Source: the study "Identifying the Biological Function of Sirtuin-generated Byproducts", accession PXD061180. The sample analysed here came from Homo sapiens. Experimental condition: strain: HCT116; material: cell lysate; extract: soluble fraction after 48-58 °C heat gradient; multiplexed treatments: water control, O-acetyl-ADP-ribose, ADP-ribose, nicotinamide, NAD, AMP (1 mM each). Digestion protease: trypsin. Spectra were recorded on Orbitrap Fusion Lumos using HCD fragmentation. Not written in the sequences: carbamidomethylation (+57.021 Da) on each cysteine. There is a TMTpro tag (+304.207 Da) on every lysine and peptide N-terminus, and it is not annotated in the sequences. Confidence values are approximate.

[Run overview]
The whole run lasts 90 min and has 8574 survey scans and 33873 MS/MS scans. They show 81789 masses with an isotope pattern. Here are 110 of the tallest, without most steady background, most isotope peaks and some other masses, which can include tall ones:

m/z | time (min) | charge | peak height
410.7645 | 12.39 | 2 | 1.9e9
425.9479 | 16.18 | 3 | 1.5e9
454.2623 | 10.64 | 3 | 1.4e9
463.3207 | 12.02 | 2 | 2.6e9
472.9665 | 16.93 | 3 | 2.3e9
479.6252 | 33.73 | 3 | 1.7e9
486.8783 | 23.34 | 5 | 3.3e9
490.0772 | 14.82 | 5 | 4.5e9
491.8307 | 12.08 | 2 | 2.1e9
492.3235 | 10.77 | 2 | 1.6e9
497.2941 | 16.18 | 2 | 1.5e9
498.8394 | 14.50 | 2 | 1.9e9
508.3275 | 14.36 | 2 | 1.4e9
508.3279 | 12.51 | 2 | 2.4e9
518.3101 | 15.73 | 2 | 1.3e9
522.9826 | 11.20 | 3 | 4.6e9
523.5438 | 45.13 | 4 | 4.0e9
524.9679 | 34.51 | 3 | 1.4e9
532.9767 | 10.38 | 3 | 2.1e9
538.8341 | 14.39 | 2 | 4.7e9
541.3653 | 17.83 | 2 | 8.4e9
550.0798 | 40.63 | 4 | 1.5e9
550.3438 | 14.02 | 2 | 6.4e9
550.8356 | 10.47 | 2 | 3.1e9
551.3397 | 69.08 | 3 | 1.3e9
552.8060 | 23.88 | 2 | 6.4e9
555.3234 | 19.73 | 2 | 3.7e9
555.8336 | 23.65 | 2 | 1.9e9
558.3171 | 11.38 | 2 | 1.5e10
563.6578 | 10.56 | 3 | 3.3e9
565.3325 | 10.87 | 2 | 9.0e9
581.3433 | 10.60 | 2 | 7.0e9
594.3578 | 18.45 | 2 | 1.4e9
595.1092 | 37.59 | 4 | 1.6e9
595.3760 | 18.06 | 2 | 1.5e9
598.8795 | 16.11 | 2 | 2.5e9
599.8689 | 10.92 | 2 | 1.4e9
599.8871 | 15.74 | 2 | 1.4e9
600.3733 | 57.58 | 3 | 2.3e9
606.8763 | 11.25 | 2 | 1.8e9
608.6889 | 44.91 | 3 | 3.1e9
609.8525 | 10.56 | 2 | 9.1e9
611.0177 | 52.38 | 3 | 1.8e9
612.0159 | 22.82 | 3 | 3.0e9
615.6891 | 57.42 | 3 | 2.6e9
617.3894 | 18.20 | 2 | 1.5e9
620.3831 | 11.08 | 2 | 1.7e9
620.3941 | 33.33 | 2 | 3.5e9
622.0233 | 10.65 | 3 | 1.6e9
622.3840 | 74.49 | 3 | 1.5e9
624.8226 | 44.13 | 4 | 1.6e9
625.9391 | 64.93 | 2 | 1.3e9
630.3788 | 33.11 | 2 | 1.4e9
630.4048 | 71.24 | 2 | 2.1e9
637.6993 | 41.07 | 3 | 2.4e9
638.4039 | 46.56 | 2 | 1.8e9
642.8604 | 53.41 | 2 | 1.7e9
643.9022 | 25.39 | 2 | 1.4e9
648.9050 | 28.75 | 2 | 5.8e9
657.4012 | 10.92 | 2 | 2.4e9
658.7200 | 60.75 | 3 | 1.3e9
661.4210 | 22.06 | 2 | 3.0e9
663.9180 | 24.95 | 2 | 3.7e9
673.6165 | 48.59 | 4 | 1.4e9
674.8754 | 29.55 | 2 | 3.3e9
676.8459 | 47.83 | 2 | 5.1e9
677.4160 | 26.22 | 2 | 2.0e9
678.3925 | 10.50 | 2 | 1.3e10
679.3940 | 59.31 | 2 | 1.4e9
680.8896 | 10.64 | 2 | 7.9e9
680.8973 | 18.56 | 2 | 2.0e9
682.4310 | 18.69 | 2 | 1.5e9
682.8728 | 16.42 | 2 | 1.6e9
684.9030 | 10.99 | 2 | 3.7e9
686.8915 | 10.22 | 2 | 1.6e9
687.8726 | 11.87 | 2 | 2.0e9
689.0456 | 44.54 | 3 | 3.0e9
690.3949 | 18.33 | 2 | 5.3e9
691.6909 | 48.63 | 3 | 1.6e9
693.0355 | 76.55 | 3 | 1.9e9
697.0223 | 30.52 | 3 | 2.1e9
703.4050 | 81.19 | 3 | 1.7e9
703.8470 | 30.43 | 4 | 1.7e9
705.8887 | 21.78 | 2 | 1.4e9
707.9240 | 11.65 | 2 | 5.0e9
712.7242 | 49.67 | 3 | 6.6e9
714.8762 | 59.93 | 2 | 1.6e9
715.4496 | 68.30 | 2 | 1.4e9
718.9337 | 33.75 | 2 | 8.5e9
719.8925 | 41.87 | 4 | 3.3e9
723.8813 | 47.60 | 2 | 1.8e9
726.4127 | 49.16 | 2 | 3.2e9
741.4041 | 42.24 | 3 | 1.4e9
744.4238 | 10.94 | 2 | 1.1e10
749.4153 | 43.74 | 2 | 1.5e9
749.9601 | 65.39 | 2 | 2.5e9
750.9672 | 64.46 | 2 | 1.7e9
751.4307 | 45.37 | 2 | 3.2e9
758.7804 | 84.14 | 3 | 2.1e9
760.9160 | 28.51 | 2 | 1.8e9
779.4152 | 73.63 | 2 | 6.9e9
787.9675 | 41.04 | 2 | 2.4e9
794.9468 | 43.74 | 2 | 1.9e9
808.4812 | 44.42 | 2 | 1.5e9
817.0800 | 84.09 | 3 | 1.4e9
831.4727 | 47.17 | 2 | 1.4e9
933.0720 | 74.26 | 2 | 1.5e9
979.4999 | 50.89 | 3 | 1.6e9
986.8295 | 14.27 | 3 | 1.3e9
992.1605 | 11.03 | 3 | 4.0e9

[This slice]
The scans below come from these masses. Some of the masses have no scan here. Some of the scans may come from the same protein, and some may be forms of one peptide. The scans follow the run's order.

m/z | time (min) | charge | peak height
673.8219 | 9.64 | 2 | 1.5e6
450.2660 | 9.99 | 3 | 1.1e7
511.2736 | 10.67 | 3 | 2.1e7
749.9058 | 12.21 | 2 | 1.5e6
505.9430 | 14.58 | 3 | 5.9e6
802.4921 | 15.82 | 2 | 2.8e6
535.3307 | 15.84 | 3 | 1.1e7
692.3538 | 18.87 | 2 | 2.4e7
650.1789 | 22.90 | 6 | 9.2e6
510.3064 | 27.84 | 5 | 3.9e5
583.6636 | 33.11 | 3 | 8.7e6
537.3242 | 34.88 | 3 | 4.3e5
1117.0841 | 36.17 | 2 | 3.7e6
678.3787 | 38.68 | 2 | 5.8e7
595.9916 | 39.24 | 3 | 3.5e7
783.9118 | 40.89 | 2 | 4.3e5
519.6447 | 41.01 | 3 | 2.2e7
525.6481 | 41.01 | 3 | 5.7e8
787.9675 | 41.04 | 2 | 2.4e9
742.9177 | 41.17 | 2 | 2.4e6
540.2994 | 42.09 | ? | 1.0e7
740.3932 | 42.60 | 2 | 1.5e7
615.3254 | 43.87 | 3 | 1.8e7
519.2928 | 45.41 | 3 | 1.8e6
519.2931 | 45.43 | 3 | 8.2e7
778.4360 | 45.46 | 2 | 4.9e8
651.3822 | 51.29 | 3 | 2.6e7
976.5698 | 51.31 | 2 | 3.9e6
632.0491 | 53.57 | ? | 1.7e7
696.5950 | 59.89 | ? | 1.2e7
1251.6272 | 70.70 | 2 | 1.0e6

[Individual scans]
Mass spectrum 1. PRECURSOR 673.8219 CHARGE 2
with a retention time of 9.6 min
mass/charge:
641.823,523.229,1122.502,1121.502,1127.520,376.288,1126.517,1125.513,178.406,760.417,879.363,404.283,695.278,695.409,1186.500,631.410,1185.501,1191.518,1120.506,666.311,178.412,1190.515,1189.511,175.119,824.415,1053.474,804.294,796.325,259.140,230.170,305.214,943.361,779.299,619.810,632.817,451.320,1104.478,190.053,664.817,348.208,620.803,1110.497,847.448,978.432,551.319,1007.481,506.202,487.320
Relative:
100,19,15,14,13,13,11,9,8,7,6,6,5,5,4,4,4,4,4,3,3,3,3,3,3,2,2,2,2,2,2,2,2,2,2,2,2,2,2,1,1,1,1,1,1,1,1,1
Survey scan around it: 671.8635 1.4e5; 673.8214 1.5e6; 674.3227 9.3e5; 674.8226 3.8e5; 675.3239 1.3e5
Peak annotations:
175.119: y1
523.229: y4
695.278: y6
796.325: y7
943.361: y8
404.283: b1
551.319: b2
824.415: b5
259.140: y2-17
506.202: y4-17
779.299: y7-17
879.363: y8-64
487.320: b2-64
760.417: b5-64
847.448: b6-64
1007.481: b7-64
1053.474: b7-18
376.288: a1
641.823: prec-64^2+
664.817: prec-18^2+
305.214: cleaved tag
Interpretation: VM(+15.99)TGDSCTR
Conf.: 99%

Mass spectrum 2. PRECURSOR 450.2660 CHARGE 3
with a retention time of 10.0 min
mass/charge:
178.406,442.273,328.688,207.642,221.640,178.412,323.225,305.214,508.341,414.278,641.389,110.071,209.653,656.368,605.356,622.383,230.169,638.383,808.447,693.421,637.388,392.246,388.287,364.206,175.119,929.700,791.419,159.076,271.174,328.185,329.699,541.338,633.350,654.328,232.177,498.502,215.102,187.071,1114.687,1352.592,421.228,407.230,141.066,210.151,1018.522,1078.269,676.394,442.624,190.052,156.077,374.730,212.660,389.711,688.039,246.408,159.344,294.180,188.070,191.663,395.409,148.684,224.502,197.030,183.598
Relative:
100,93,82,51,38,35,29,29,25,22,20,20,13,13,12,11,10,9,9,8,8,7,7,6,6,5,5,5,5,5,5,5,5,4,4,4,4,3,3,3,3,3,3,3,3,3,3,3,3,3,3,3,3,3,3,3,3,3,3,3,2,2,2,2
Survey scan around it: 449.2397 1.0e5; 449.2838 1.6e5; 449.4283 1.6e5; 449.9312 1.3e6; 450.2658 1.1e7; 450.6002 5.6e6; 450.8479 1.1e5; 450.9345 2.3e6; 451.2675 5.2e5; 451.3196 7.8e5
Peak annotations:
508.341: y2
622.383: y3
693.421: y4
808.447: y5
442.273: b1
221.640: b1^2+
541.338: b2
271.174: b2^2+
656.368: b3
328.688: b3^2+
364.206: b4^2+
421.228: b5^2+
605.356: y3-17
676.394: y4-17
791.419: y5-17
414.278: a1
159.076: int DA-28
187.071: int DA
215.102: int VD
110.071: imm(H)
305.214: cleaved tag
Interpretation: HVDANGK
Conf.: 98%

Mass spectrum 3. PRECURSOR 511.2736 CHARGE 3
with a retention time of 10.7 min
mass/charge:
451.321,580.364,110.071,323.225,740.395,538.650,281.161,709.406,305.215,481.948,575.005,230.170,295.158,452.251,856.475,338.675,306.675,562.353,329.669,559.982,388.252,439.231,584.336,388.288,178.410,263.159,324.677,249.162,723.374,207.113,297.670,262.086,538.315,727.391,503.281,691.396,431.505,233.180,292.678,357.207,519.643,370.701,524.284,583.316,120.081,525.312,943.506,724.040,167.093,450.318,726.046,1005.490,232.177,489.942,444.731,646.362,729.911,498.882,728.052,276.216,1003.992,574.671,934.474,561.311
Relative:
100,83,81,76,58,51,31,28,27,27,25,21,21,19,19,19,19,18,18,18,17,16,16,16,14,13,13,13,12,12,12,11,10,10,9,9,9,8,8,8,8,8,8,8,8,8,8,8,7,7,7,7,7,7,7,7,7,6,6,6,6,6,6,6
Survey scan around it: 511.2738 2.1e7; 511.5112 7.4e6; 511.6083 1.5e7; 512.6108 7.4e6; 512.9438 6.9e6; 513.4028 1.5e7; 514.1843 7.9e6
Peak annotations:
451.321: y1
580.364: y2
709.406: y3
856.475: y4
943.506: y5
452.251: b1
295.158: b2^2+
338.675: b3^2+
562.353: y2-18
691.396: y3-18
525.312: b2-64
329.669: b3-18^2+
561.311: a2
489.942: prec-64^3+
110.071: imm(H)
120.081: imm(F)
305.215: cleaved tag
Interpretation: M(+15.99)HSFEEK
Conf.: 99%

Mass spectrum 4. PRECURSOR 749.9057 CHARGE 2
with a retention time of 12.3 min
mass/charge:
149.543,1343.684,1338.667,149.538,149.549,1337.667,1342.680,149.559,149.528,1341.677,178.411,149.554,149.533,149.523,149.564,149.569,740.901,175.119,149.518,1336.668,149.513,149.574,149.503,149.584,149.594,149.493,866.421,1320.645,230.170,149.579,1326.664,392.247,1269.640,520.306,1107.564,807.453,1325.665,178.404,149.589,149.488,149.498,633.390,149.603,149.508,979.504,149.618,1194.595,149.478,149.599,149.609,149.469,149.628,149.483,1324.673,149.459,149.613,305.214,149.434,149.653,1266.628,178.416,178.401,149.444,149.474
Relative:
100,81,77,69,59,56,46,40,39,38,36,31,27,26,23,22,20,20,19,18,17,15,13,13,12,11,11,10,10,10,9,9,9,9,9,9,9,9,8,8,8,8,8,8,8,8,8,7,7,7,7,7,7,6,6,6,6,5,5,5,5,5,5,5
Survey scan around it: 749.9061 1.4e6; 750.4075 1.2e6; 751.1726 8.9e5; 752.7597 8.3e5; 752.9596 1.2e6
Peak annotations:
175.119: y1
866.421: y8
979.504: y9
1107.564: y10
392.247: b1
520.306: b2
633.390: b3
807.453: b5
740.901: prec-18^2+
305.214: cleaved tag
Interpretation: SQISSLSSTER
Conf.: 90%

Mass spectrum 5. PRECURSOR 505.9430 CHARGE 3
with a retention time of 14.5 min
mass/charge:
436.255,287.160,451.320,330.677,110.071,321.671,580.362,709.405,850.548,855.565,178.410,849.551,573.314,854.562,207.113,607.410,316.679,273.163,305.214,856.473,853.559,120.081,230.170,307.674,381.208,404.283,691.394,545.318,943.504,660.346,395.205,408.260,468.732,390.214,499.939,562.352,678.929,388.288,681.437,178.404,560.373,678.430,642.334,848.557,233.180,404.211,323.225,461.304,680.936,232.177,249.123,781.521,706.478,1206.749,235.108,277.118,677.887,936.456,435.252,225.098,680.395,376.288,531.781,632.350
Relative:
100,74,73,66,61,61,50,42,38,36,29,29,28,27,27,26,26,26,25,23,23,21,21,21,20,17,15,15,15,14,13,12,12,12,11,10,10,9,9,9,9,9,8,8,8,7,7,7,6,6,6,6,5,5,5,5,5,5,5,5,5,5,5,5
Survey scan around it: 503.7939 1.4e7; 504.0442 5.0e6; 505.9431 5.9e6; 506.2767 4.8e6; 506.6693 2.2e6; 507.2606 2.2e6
Against scan 3, this peptide measures about 15.99 Da lighter. Shared peaks include scan 3's y1, y2, y3, y4 and y5. Moved by the same mass, divided by the ion's charge: scan 3's b1 to 436.255, b2^2+ to 287.160, b3^2+ to 330.677.
Peak annotations:
451.320: y1
580.362: y2
709.405: y3
856.473: y4
943.504: y5
436.255: b1
573.314: b2
287.160: b2^2+
660.346: b3
330.677: b3^2+
404.211: b4^2+
936.456: b5
468.732: b5^2+
562.352: y2-18
691.394: y3-18
531.781: y6-18^2+
642.334: b3-18
321.671: b3-18^2+
395.205: b4-18^2+
408.260: a1
545.318: a2
632.350: a3
499.939: prec-18^3+
207.113: int SF-28
225.098: int HS
235.108: int SF
249.123: int FE-28
277.118: int FE
110.071: imm(H)
120.081: imm(F)
305.214: cleaved tag
Interpretation: MHSFEEK
Conf.: 99%

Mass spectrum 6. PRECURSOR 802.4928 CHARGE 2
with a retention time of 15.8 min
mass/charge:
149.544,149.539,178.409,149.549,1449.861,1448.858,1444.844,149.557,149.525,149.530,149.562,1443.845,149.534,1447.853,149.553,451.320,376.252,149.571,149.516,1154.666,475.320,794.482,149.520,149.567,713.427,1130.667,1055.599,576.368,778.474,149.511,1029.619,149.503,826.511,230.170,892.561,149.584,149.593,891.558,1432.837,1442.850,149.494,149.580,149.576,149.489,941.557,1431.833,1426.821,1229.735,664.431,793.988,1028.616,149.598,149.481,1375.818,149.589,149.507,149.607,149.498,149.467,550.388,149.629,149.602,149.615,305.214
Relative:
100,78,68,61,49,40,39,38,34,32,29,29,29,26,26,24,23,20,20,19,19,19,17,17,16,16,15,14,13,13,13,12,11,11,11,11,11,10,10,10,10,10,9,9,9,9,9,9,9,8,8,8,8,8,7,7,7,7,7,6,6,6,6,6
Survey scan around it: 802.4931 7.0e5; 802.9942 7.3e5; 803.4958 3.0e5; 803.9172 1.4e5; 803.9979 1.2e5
Peak annotations:
451.320: y1
550.388: y2
664.431: y3
778.474: y4
891.558: y5
1028.616: y6
376.252: b1
475.320: b2
576.368: b3
713.427: b4
826.511: b5
305.214: cleaved tag
892.561: y5 iso1
Interpretation: AVTHLNNVK
Conf.: 90%

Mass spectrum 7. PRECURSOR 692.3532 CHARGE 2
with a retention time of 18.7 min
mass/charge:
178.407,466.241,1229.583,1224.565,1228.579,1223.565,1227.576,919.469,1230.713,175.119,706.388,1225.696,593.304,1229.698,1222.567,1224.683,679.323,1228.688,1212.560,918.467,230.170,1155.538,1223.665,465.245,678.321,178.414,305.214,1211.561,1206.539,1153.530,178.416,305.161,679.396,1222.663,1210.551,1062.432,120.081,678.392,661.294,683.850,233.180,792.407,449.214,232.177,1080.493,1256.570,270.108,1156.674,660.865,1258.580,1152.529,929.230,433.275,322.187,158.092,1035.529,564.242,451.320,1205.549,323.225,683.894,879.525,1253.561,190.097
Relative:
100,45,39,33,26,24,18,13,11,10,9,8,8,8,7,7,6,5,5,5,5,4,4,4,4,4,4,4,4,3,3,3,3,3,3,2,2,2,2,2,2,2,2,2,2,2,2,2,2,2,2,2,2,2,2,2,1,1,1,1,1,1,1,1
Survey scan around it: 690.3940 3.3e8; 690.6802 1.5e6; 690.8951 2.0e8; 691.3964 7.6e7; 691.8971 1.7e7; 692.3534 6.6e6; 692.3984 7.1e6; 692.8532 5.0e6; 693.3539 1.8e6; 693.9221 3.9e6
Peak annotations:
175.119: y1
322.187: y2
466.241: y4
678.321: y6
919.469: y8
465.245: b1
593.304: b2
706.388: b3
918.467: b5
158.092: y1-17
305.161: y2-17
449.214: y4-17
564.242: y5-17
661.294: y6-17
678.392: a3
270.108: int PDG
120.081: imm(F)
305.214: cleaved tag
Interpretation: CQLPDGSFR
Conf.: 99%

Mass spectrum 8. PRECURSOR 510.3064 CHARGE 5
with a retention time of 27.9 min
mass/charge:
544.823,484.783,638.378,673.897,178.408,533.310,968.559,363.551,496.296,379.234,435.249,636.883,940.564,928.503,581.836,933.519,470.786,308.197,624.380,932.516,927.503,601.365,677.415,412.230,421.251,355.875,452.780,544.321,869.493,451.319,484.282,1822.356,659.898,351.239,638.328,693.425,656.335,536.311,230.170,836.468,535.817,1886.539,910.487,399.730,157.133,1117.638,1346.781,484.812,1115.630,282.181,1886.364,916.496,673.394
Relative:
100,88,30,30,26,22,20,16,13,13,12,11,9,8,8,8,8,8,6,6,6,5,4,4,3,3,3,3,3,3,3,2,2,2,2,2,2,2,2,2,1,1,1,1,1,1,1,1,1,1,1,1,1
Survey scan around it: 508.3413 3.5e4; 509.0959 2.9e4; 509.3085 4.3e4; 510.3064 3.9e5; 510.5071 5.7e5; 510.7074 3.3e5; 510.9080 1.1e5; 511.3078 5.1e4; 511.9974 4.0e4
Peak annotations:
451.319: y1
677.415: y3
452.780: y5^2+
496.296: y6^2+
544.823: y7^2+
363.551: y7^3+
601.365: y8^2+
636.883: y9^2+
693.425: y10^2+
399.730: b4^2+
869.493: b5
435.249: b5^2+
968.559: b6
484.783: b6^2+
533.310: b7^2+
355.875: b7^3+
581.836: b8^2+
638.378: b9^2+
1346.781: b10
673.897: b10^2+
535.817: y7-18^2+
536.311: y7-17^2+
940.564: a6
282.181: int PLA
308.197: int PPL
379.234: int PPLA
412.230: int PSAR
638.328: int PSARPE
Interpretation: RHEAAVPPLAIPSARPEK
Conf.: 99%

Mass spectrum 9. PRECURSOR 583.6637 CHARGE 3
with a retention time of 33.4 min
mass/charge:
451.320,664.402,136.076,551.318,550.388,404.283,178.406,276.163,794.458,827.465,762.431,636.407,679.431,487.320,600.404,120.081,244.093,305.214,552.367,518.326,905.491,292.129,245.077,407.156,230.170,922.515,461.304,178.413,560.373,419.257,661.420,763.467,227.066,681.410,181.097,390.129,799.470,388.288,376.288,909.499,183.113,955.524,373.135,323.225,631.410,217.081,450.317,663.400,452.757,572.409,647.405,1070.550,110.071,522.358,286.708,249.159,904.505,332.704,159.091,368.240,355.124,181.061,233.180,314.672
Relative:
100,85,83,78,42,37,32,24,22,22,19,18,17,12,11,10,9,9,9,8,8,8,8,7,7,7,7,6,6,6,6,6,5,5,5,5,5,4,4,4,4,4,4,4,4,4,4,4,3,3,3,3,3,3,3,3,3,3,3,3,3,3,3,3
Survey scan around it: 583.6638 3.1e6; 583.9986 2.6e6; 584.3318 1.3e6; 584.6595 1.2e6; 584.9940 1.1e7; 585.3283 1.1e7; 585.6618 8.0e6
Peak annotations:
451.320: y1
550.388: y2
679.431: y3
794.458: y4
922.515: y5
404.283: b1
551.318: b2
664.402: b3
827.465: b4
955.524: b5
1070.550: b6
661.420: y3-18
904.505: y5-18
905.491: y5-17
452.757: y5-18^2+
487.320: b2-64
600.404: b3-64
763.467: b4-64
376.288: a1
636.407: a3
799.470: a4
217.081: int DE-28
227.066: int DE-18
244.093: int QD
245.077: int DE
292.129: int YQ
355.124: int QDE-18
373.135: int QDE
407.156: int YQD
136.076: imm(Y)
305.214: cleaved tag
Interpretation: VM(+15.99)IYQDEVK
Conf.: 99%

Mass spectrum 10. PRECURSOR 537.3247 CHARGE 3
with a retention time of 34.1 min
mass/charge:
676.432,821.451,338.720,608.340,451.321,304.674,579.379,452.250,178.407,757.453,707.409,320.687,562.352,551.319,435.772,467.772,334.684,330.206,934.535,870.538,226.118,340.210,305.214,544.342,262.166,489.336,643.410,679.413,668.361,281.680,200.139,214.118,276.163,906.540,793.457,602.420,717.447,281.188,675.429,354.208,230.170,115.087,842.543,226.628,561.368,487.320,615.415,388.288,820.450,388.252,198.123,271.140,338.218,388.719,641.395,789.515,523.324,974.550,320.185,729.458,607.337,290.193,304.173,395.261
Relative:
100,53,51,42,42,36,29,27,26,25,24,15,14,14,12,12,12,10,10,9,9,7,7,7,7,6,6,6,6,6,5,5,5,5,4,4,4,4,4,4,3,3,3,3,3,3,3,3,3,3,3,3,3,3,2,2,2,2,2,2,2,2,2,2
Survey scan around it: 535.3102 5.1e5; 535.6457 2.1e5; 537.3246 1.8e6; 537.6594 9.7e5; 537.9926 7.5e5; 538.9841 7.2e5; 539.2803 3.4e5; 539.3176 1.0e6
Peak annotations:
451.321: y1
579.379: y2
290.193: y2^2+
676.432: y3
338.720: y3^2+
789.515: y4
395.261: y4^2+
821.451: b5
934.535: b6
561.368: y2-18
562.352: y2-17
281.680: y2-17^2+
330.206: y3-17^2+
793.457: a5
906.540: a6
198.123: int PQ-28
226.118: int PQ
305.214: cleaved tag
Interpretation: LGMSQIPQK
Conf.: 80%
Other candidates: LGSMQIPQK [10%]
The peaks leave doubt about the order of one residue pair.

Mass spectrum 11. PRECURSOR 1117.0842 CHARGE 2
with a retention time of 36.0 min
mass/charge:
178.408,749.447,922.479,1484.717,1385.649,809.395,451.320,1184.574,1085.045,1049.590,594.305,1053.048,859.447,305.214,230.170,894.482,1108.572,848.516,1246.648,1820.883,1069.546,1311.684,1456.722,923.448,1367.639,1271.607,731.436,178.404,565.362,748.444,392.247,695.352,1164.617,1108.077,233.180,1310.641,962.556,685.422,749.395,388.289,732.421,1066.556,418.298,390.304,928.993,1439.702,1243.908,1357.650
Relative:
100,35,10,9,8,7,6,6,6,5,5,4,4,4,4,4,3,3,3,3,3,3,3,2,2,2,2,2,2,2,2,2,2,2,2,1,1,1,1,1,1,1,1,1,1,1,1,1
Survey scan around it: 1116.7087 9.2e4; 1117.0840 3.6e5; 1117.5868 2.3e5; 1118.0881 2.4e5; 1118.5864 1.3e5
Peak annotations:
451.320: y1
565.362: y2
749.447: y4
848.516: y5
962.556: y6
1049.590: y7
1164.617: y8
1311.684: y9
392.247: b1
594.305: b3
695.352: b4
809.395: b5
922.479: b6
1069.546: b7
1184.574: b8
1271.607: b9
1385.649: b10
1484.717: b11
731.436: y4-18
732.421: y4-17
1367.639: b10-18
894.482: a6
1357.650: a10
1456.722: a11
1108.077: prec-18^2+
1108.572: prec-17^2+
305.214: cleaved tag
Interpretation: SSDTNIFDSNVPSNK
Conf.: 99%

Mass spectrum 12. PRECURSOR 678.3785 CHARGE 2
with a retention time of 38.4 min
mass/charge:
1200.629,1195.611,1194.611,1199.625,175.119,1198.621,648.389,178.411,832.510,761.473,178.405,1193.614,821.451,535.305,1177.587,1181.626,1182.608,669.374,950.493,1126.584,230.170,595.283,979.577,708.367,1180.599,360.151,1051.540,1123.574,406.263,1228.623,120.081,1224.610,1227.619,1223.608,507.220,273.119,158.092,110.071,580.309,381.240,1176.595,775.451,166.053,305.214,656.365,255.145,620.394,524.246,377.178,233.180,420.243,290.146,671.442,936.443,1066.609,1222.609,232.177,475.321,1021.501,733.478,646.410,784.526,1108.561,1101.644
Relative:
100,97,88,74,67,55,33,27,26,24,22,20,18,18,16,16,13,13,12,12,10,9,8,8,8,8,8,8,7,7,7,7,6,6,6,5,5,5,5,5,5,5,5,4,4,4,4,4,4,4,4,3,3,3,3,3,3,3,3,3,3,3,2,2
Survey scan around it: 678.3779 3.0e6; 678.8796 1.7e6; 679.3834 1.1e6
Peak annotations:
175.119: y1
290.146: y2
377.178: y3
524.246: y4
595.283: y5
708.367: y6
821.451: y7
950.493: y8
406.263: b1
535.305: b2
648.389: b3
761.473: b4
832.510: b5
979.577: b6
1066.609: b7
158.092: y1-17
273.119: y2-17
360.151: y3-17
507.220: y4-17
620.394: a3
733.478: a4
669.374: prec-18^2+
120.081: imm(F)
305.214: cleaved tag
Interpretation: TEIIAFSDR
Conf.: 99%

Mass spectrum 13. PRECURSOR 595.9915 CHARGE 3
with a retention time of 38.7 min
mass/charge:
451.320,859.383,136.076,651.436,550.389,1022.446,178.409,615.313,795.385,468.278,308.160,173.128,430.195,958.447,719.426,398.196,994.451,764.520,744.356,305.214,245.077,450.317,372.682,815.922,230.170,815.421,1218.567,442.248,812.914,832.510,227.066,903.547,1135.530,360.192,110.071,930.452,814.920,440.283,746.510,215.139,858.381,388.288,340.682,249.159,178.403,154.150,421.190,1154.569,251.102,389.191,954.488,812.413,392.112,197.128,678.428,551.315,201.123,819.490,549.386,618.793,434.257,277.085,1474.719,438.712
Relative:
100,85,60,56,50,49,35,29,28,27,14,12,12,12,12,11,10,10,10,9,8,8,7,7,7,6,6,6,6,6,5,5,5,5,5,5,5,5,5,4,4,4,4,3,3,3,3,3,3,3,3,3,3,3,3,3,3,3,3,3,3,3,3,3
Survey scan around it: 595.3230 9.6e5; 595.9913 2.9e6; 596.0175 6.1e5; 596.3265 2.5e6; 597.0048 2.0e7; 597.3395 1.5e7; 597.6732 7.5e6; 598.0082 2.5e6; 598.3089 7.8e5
Peak annotations:
451.320: y1
550.389: y2
651.436: y3
764.520: y4
468.278: b1
615.313: b2
744.356: b3
859.383: b4
1022.446: b5
1135.530: b6
746.510: y4-18
551.315: b2-64
795.385: b4-64
958.447: b5-64
1218.567: b7-18
440.283: a1
994.451: a5
173.128: int TV-28
197.128: int LT-18
201.123: int TV
215.139: int LT
227.066: int ED-18
245.077: int ED
277.085: int M(+15.99)E
392.112: int M(+15.99)ED
136.076: imm(Y)
305.214: cleaved tag
Interpretation: YM(+15.99)EDYLTVK
Conf.: 99%

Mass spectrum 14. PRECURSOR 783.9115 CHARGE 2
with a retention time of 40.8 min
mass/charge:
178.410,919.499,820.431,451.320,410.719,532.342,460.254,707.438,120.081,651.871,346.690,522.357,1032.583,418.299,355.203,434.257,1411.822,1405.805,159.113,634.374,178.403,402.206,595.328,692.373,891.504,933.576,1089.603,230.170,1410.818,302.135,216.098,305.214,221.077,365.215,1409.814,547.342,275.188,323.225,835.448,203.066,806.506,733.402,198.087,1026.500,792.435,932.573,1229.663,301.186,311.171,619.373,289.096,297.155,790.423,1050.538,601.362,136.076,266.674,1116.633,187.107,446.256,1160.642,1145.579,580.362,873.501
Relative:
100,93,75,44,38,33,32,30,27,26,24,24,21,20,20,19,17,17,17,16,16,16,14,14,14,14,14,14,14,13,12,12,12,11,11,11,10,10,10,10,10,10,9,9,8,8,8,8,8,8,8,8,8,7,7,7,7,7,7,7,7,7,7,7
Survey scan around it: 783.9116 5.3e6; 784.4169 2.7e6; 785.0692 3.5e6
Peak annotations:
221.077: y2
418.299: b1
532.342: b2
692.373: b3
820.431: b4
919.499: b5
1032.583: b6
1089.603: b7
1160.642: b8
203.066: y2-18
302.135: y3-18
1229.663: b9-18
792.435: a4
891.504: a5
198.087: int GAS-18
216.098: int GAS
305.214: cleaved tag
Interpretation: LNCQVIGASVDS
Conf.: 99%

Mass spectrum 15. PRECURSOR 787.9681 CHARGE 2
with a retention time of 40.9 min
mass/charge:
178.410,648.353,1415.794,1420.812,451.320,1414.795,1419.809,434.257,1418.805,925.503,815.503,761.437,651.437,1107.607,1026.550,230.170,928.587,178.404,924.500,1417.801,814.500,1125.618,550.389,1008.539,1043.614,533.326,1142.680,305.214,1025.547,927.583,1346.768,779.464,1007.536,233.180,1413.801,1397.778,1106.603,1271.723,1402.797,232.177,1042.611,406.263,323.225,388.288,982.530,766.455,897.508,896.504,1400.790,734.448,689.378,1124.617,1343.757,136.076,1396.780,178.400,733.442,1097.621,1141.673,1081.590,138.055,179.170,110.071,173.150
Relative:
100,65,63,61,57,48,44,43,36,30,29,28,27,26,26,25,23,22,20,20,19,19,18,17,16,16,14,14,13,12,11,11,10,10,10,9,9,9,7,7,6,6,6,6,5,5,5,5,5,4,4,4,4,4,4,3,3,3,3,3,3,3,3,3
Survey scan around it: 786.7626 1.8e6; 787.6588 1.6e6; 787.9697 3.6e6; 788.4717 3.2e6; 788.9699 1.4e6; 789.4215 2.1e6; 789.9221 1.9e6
Peak annotations:
451.320: y1
550.389: y2
651.437: y3
814.500: y4
927.583: y5
1042.611: y6
1141.673: y7
434.257: b1
533.326: b2
648.353: b3
761.437: b4
924.500: b5
1025.547: b6
1124.617: b7
1007.536: b6-18
1106.603: b7-18
406.263: a1
733.442: a4
896.504: a5
136.076: imm(Y)
305.214: cleaved tag
897.508: a5 iso1
Interpretation: EVDIYTVK
Conf.: 99%

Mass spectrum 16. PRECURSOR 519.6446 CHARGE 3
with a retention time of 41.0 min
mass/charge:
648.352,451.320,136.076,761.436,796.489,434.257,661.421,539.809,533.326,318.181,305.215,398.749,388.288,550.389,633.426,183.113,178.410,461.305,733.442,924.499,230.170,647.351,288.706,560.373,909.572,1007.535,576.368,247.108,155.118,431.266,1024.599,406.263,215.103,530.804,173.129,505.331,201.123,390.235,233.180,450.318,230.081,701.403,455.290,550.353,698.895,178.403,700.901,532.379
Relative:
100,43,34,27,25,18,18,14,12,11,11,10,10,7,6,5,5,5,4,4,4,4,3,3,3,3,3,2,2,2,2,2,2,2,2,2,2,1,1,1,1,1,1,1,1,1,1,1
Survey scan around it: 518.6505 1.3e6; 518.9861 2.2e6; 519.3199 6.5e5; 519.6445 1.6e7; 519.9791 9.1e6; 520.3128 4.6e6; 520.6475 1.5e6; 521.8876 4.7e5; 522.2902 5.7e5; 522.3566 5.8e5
Against scan 15, this peptide measures about 18.01 Da lighter. Shared peaks include that scan's b1, b2, b3, b4, b5, y1 and y2. Moved by the same mass: that scan's b6 to 1007.535, y3 to 633.426, y4 to 796.489, y5 to 909.572, y6 to 1024.599.
Peak annotations:
451.320: y1
550.389: y2
633.426: y3
796.489: y4
398.749: y4^2+
909.572: y5
455.290: y5^2+
1024.599: y6
434.257: b1
533.326: b2
648.352: b3
761.436: b4
924.499: b5
1007.535: b6
532.379: y2-18
390.235: y4-17^2+
406.263: a1
505.331: a2
733.442: a4
155.118: int T(-18.01)V-28
183.113: int T(-18.01)V
215.103: int VD
247.108: int YT(-18.01)
136.076: imm(Y)
305.215: cleaved tag
Interpretation: EVDIYT(-18.01)VK
Conf.: 90%

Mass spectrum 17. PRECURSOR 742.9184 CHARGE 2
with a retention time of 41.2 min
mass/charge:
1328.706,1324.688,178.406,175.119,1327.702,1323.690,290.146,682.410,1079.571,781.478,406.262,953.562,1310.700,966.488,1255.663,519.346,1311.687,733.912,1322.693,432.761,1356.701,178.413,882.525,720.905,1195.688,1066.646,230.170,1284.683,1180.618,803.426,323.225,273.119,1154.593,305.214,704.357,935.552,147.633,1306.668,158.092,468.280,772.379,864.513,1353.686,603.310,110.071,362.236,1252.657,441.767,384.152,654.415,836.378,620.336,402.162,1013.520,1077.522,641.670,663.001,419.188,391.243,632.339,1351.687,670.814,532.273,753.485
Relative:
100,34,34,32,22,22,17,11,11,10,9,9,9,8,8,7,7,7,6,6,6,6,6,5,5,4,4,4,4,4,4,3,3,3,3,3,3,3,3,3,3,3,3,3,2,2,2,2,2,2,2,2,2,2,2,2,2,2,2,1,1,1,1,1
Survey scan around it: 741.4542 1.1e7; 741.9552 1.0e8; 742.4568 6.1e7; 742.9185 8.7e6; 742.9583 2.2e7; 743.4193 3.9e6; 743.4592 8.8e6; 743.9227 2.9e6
Peak annotations:
175.119: y1
290.146: y2
419.188: y3
532.273: y4
603.310: y5
704.357: y6
803.426: y7
966.488: y8
1079.571: y9
406.262: b1
519.346: b2
682.410: b3
781.478: b4
882.525: b5
953.562: b6
1066.646: b7
1195.688: b8
158.092: y1-17
273.119: y2-17
402.162: y3-17
864.513: b5-18
935.552: b6-18
654.415: a3
753.485: a4
733.912: prec-18^2+
305.214: cleaved tag
Interpretation: TLYVTAIEDR
Conf.: 99%

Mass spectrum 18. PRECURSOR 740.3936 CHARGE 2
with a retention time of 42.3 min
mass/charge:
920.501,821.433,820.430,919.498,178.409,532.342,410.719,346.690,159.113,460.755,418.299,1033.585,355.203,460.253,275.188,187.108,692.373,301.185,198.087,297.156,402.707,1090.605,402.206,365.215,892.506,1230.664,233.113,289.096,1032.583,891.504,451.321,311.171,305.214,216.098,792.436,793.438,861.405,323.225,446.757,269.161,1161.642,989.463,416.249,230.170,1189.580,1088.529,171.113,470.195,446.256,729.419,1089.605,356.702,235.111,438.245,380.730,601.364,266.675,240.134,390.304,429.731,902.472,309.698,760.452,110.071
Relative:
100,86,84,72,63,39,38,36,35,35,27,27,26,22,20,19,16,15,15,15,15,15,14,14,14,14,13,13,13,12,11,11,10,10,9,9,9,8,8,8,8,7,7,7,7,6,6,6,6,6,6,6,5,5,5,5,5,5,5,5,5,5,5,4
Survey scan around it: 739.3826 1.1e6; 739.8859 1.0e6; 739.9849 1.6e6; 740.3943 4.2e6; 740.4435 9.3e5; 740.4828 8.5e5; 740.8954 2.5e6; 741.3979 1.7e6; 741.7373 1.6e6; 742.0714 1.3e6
Compared with scan 14, the neutral mass is about 87.04 Da lighter. Recurring here: scan 14's b1, b2, b3, b4, b5, b6 and b7.
Peak annotations:
233.113: y2
418.299: b1
532.342: b2
692.373: b3
820.430: b4
919.498: b5
1032.583: b6
1089.605: b7
902.472: b5-17
390.304: a1
792.436: a4
891.504: a5
198.087: int GAS-18
216.098: int GAS
305.214: cleaved tag
793.438: a4 iso1
821.433: b4 iso1
Interpretation: LNCQVIGASVD
Conf.: 99%

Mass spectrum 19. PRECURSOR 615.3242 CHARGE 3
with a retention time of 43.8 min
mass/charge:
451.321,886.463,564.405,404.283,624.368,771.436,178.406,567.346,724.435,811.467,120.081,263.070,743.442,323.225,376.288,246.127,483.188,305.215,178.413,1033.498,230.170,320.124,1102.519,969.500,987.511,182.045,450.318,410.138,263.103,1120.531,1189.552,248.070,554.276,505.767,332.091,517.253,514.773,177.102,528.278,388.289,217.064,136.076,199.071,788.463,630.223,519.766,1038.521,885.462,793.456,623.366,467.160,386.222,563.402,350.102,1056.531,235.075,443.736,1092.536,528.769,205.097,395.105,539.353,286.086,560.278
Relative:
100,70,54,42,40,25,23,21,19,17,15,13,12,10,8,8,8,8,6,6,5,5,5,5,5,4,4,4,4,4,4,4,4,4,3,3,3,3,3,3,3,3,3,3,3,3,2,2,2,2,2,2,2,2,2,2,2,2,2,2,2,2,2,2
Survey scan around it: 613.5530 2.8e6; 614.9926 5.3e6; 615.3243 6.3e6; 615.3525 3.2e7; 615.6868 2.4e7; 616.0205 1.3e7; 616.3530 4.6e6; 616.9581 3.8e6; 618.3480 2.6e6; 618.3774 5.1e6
Peak annotations:
451.321: y1
564.405: y2
724.435: y3
811.467: y4
404.283: b1
567.346: b2
624.368: b3
771.436: b4
886.463: b5
1033.498: b6
1120.531: b7
793.456: y4-18
969.500: b6-64
1056.531: b7-64
1102.519: b7-18
376.288: a1
539.353: a2
743.442: a4
1092.536: a7
177.102: int GF-28
205.097: int GF
217.064: int M(+15.99)S-18
235.075: int M(+15.99)S
248.070: int SC
263.070: int DM(+15.99)
263.103: int FD
320.124: int GFD
332.091: int DM(+15.99)S-18
350.102: int DM(+15.99)S
395.105: int M(+15.99)SC
410.138: int FDM(+15.99)
467.160: int GFDM(+15.99)
483.188: int YGFD
120.081: imm(F)
136.076: imm(Y)
305.215: cleaved tag
Interpretation: VYGFDM(+15.99)SCIK
Conf.: 99%

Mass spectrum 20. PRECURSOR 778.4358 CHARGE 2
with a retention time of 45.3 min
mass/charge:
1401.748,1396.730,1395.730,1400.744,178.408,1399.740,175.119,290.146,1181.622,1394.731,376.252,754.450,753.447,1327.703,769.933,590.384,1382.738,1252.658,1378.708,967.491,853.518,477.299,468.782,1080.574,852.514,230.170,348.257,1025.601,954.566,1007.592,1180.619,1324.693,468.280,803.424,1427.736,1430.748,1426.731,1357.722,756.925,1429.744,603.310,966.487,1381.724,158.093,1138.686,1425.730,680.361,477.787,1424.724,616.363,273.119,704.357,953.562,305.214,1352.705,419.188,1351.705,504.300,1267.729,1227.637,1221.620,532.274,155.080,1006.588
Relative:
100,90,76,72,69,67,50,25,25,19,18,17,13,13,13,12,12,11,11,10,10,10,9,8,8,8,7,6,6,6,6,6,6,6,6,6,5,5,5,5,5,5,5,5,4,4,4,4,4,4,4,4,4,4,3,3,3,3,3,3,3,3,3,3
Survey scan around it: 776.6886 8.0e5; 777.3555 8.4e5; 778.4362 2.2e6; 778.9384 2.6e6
Against scan 17, this peptide measures about 71.03 Da heavier. Shared peaks include scan 17's y1, y2, y3, y4, y5, y6, y7 and y8. Shifted by that mass: that scan's b1 to 477.299 (b2 here), b2 to 590.384 (b3 here), b3 to 753.447 (b4 here), b4 to 852.514 (b5 here), b5 to 953.562 (b6 here).
Peak annotations:
175.119: y1
290.146: y2
419.188: y3
532.274: y4
603.310: y5
704.357: y6
803.424: y7
966.487: y8
1180.619: y10
376.252: b1
477.299: b2
590.384: b3
753.447: b4
852.514: b5
953.562: b6
158.093: y1-17
273.119: y2-17
1006.588: b7-18
348.257: a1
305.214: cleaved tag
Interpretation: ATLYVTAIEDR
Conf.: 99%

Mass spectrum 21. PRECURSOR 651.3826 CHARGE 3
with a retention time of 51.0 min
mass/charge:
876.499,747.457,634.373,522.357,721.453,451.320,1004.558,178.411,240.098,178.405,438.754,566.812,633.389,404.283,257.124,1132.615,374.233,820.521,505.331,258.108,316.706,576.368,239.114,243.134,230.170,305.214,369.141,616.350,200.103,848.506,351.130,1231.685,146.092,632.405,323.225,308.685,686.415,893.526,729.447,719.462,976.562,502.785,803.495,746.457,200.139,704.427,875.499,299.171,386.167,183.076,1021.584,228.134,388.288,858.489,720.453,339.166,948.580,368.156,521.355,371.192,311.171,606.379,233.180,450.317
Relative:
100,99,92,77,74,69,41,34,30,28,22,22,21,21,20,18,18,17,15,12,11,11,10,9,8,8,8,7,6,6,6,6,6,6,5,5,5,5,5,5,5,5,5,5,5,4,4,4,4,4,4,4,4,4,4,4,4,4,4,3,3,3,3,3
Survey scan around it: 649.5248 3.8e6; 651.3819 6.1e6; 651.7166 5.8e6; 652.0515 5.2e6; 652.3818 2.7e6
Peak annotations:
451.320: y1
522.357: y2
721.453: y4
820.521: y5
948.580: y6
404.283: b1
505.331: b2
634.373: b3
747.457: b4
876.499: b5
1004.558: b6
1132.615: b7
1231.685: b8
632.405: y3-18
633.389: y3-17
704.427: y4-17
803.495: y5-17
729.447: b4-18
858.489: b5-18
606.379: a3
719.462: a4
848.506: a5
976.562: a6
200.103: int AQ
200.139: int QV-28
228.134: int QV
240.098: int EQ-18
243.134: int EL
257.124: int QQ
258.108: int EQ
299.171: int QVA
368.156: int EQQ-18
371.192: int LEQ
386.167: int EQQ
305.214: cleaved tag
Interpretation: VTELEQQVAQAK
Conf.: 99%

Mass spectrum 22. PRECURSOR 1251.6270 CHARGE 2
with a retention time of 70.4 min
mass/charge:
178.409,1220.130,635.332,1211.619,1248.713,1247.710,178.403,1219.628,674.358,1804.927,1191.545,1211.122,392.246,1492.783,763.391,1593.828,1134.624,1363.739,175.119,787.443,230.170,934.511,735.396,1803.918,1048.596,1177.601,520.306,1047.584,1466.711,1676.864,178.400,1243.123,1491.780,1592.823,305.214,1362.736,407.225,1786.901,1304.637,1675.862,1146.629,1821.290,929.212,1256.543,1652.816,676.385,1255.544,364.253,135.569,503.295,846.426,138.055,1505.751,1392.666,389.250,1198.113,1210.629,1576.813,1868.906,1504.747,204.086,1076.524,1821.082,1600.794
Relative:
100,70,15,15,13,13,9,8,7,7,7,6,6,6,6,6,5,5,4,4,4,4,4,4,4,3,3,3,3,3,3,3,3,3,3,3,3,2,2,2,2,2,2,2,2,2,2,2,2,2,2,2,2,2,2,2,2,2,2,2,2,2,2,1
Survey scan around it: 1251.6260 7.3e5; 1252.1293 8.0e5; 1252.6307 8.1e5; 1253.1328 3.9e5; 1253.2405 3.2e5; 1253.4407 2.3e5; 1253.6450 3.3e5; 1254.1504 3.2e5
Peak annotations:
175.119: y1
389.250: y3
503.295: y4
674.358: y6
787.443: y7
934.511: y8
1134.624: y10
1247.710: y11
1362.736: y12
1491.780: y13
1592.823: y14
392.246: b1
520.306: b2
635.332: b3
763.391: b4
1255.544: b8
1675.862: y15-64
1803.918: y16-64
846.426: b5-64
1076.524: b7-64
1191.545: b8-64
1304.637: b9-64
1504.747: b11-64
1868.906: b14-17
364.253: a1
735.396: a4
1219.628: prec-64^2+
1243.123: prec-17^2+
305.214: cleaved tag
1248.713: y11 iso1
1256.543: b8 iso1
1505.751: b11-64 iso1
1676.864: y15-64 iso1
1804.927: y16-64 iso1
Interpretation: SQDQM(+15.99)TEDLSLFLGNNTIR
Conf.: 99%

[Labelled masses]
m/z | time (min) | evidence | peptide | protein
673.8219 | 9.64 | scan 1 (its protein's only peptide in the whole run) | VM(+15.99)TGDSCTR | CTU2 (rests on one peptide)
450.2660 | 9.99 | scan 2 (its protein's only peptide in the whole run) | HVDANGK | TSG101 (rests on one peptide)
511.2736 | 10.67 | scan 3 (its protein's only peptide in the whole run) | M(+15.99)HSFEEK | FAF2 (rests on one peptide)
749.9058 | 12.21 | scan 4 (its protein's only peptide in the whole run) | SQISSLSSTER | MACO1 (rests on one peptide)
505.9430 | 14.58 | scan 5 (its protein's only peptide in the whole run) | MHSFEEK | FAF2 (rests on one peptide)
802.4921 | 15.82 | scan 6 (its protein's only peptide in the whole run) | AVTHLNNVK | HNRNPLL (rests on one peptide)
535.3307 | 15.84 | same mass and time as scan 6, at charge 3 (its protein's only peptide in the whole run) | AVTHLNNVK | HNRNPLL (rests on one peptide)
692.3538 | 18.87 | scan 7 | CQLPDGSFR | SNRNP200
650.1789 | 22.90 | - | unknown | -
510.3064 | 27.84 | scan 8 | RHEAAVPPLAIPSARPEK | ZC3H14
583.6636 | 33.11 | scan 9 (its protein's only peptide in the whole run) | VM(+15.99)IYQDEVK | CAVIN1 (rests on one peptide)
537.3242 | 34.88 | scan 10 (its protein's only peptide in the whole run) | LGMSQIPQK (uncertain) | UTRN, if the peptide is right (rests on one peptide)
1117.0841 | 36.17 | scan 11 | SSDTNIFDSNVPSNK | ZC3H14
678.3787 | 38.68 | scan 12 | TEIIAFSDR | PRDX1
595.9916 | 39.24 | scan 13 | YM(+15.99)EDYLTVK | PRMT1
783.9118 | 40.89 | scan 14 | LNCQVIGASVDS | PRDX1
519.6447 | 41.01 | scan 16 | EVDIYT(-18.01)VK | PRMT1 (or a close relative)
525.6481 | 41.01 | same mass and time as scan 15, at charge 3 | EVDIYTVK | PRMT1 (or a close relative)
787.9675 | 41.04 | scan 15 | EVDIYTVK | PRMT1 (or a close relative)
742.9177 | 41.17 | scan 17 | TLYVTAIEDR | PRMT1
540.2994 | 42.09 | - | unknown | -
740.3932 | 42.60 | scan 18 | LNCQVIGASVD | PRDX1
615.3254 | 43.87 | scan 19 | VYGFDM(+15.99)SCIK | PRMT1
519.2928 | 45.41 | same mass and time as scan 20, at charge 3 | ATLYVTAIEDR | PRMT1
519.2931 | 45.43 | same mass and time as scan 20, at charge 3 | ATLYVTAIEDR | PRMT1
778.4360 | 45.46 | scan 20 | ATLYVTAIEDR | PRMT1
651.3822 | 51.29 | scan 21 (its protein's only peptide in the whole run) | VTELEQQVAQAK | SH3BP5L (rests on one peptide)
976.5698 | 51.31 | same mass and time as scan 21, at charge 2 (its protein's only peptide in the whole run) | VTELEQQVAQAK | SH3BP5L (rests on one peptide)
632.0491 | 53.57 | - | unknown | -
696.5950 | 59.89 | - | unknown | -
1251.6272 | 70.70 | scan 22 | SQDQM(+15.99)TEDLSLFLGNNTIR | ZC3H14

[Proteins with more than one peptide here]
- Scans 8, 11 and 22: 3 peptides of Zinc finger CCCH domain-containing protein 14 (ZC3H14, Q6PJT7). These scans cover residues 43-61, 85-99 and 109-126 of its 736 residues.
- Scans 12, 14 and 18: 3 peptides of Peroxiredoxin-1 (PRDX1, Q06830). These scans cover residues 54-62 and 69-80 of its 199 residues.
- Scans 13, 15, 16, 17, 19 and 20: 5 peptides of Protein arginine N-methyltransferase 1 (PRMT1, Q99873). These scans cover residues 196-206, 219-228, 254-261 and 318-326 of its 371 residues. 1 of the peptides could also come from a close relative.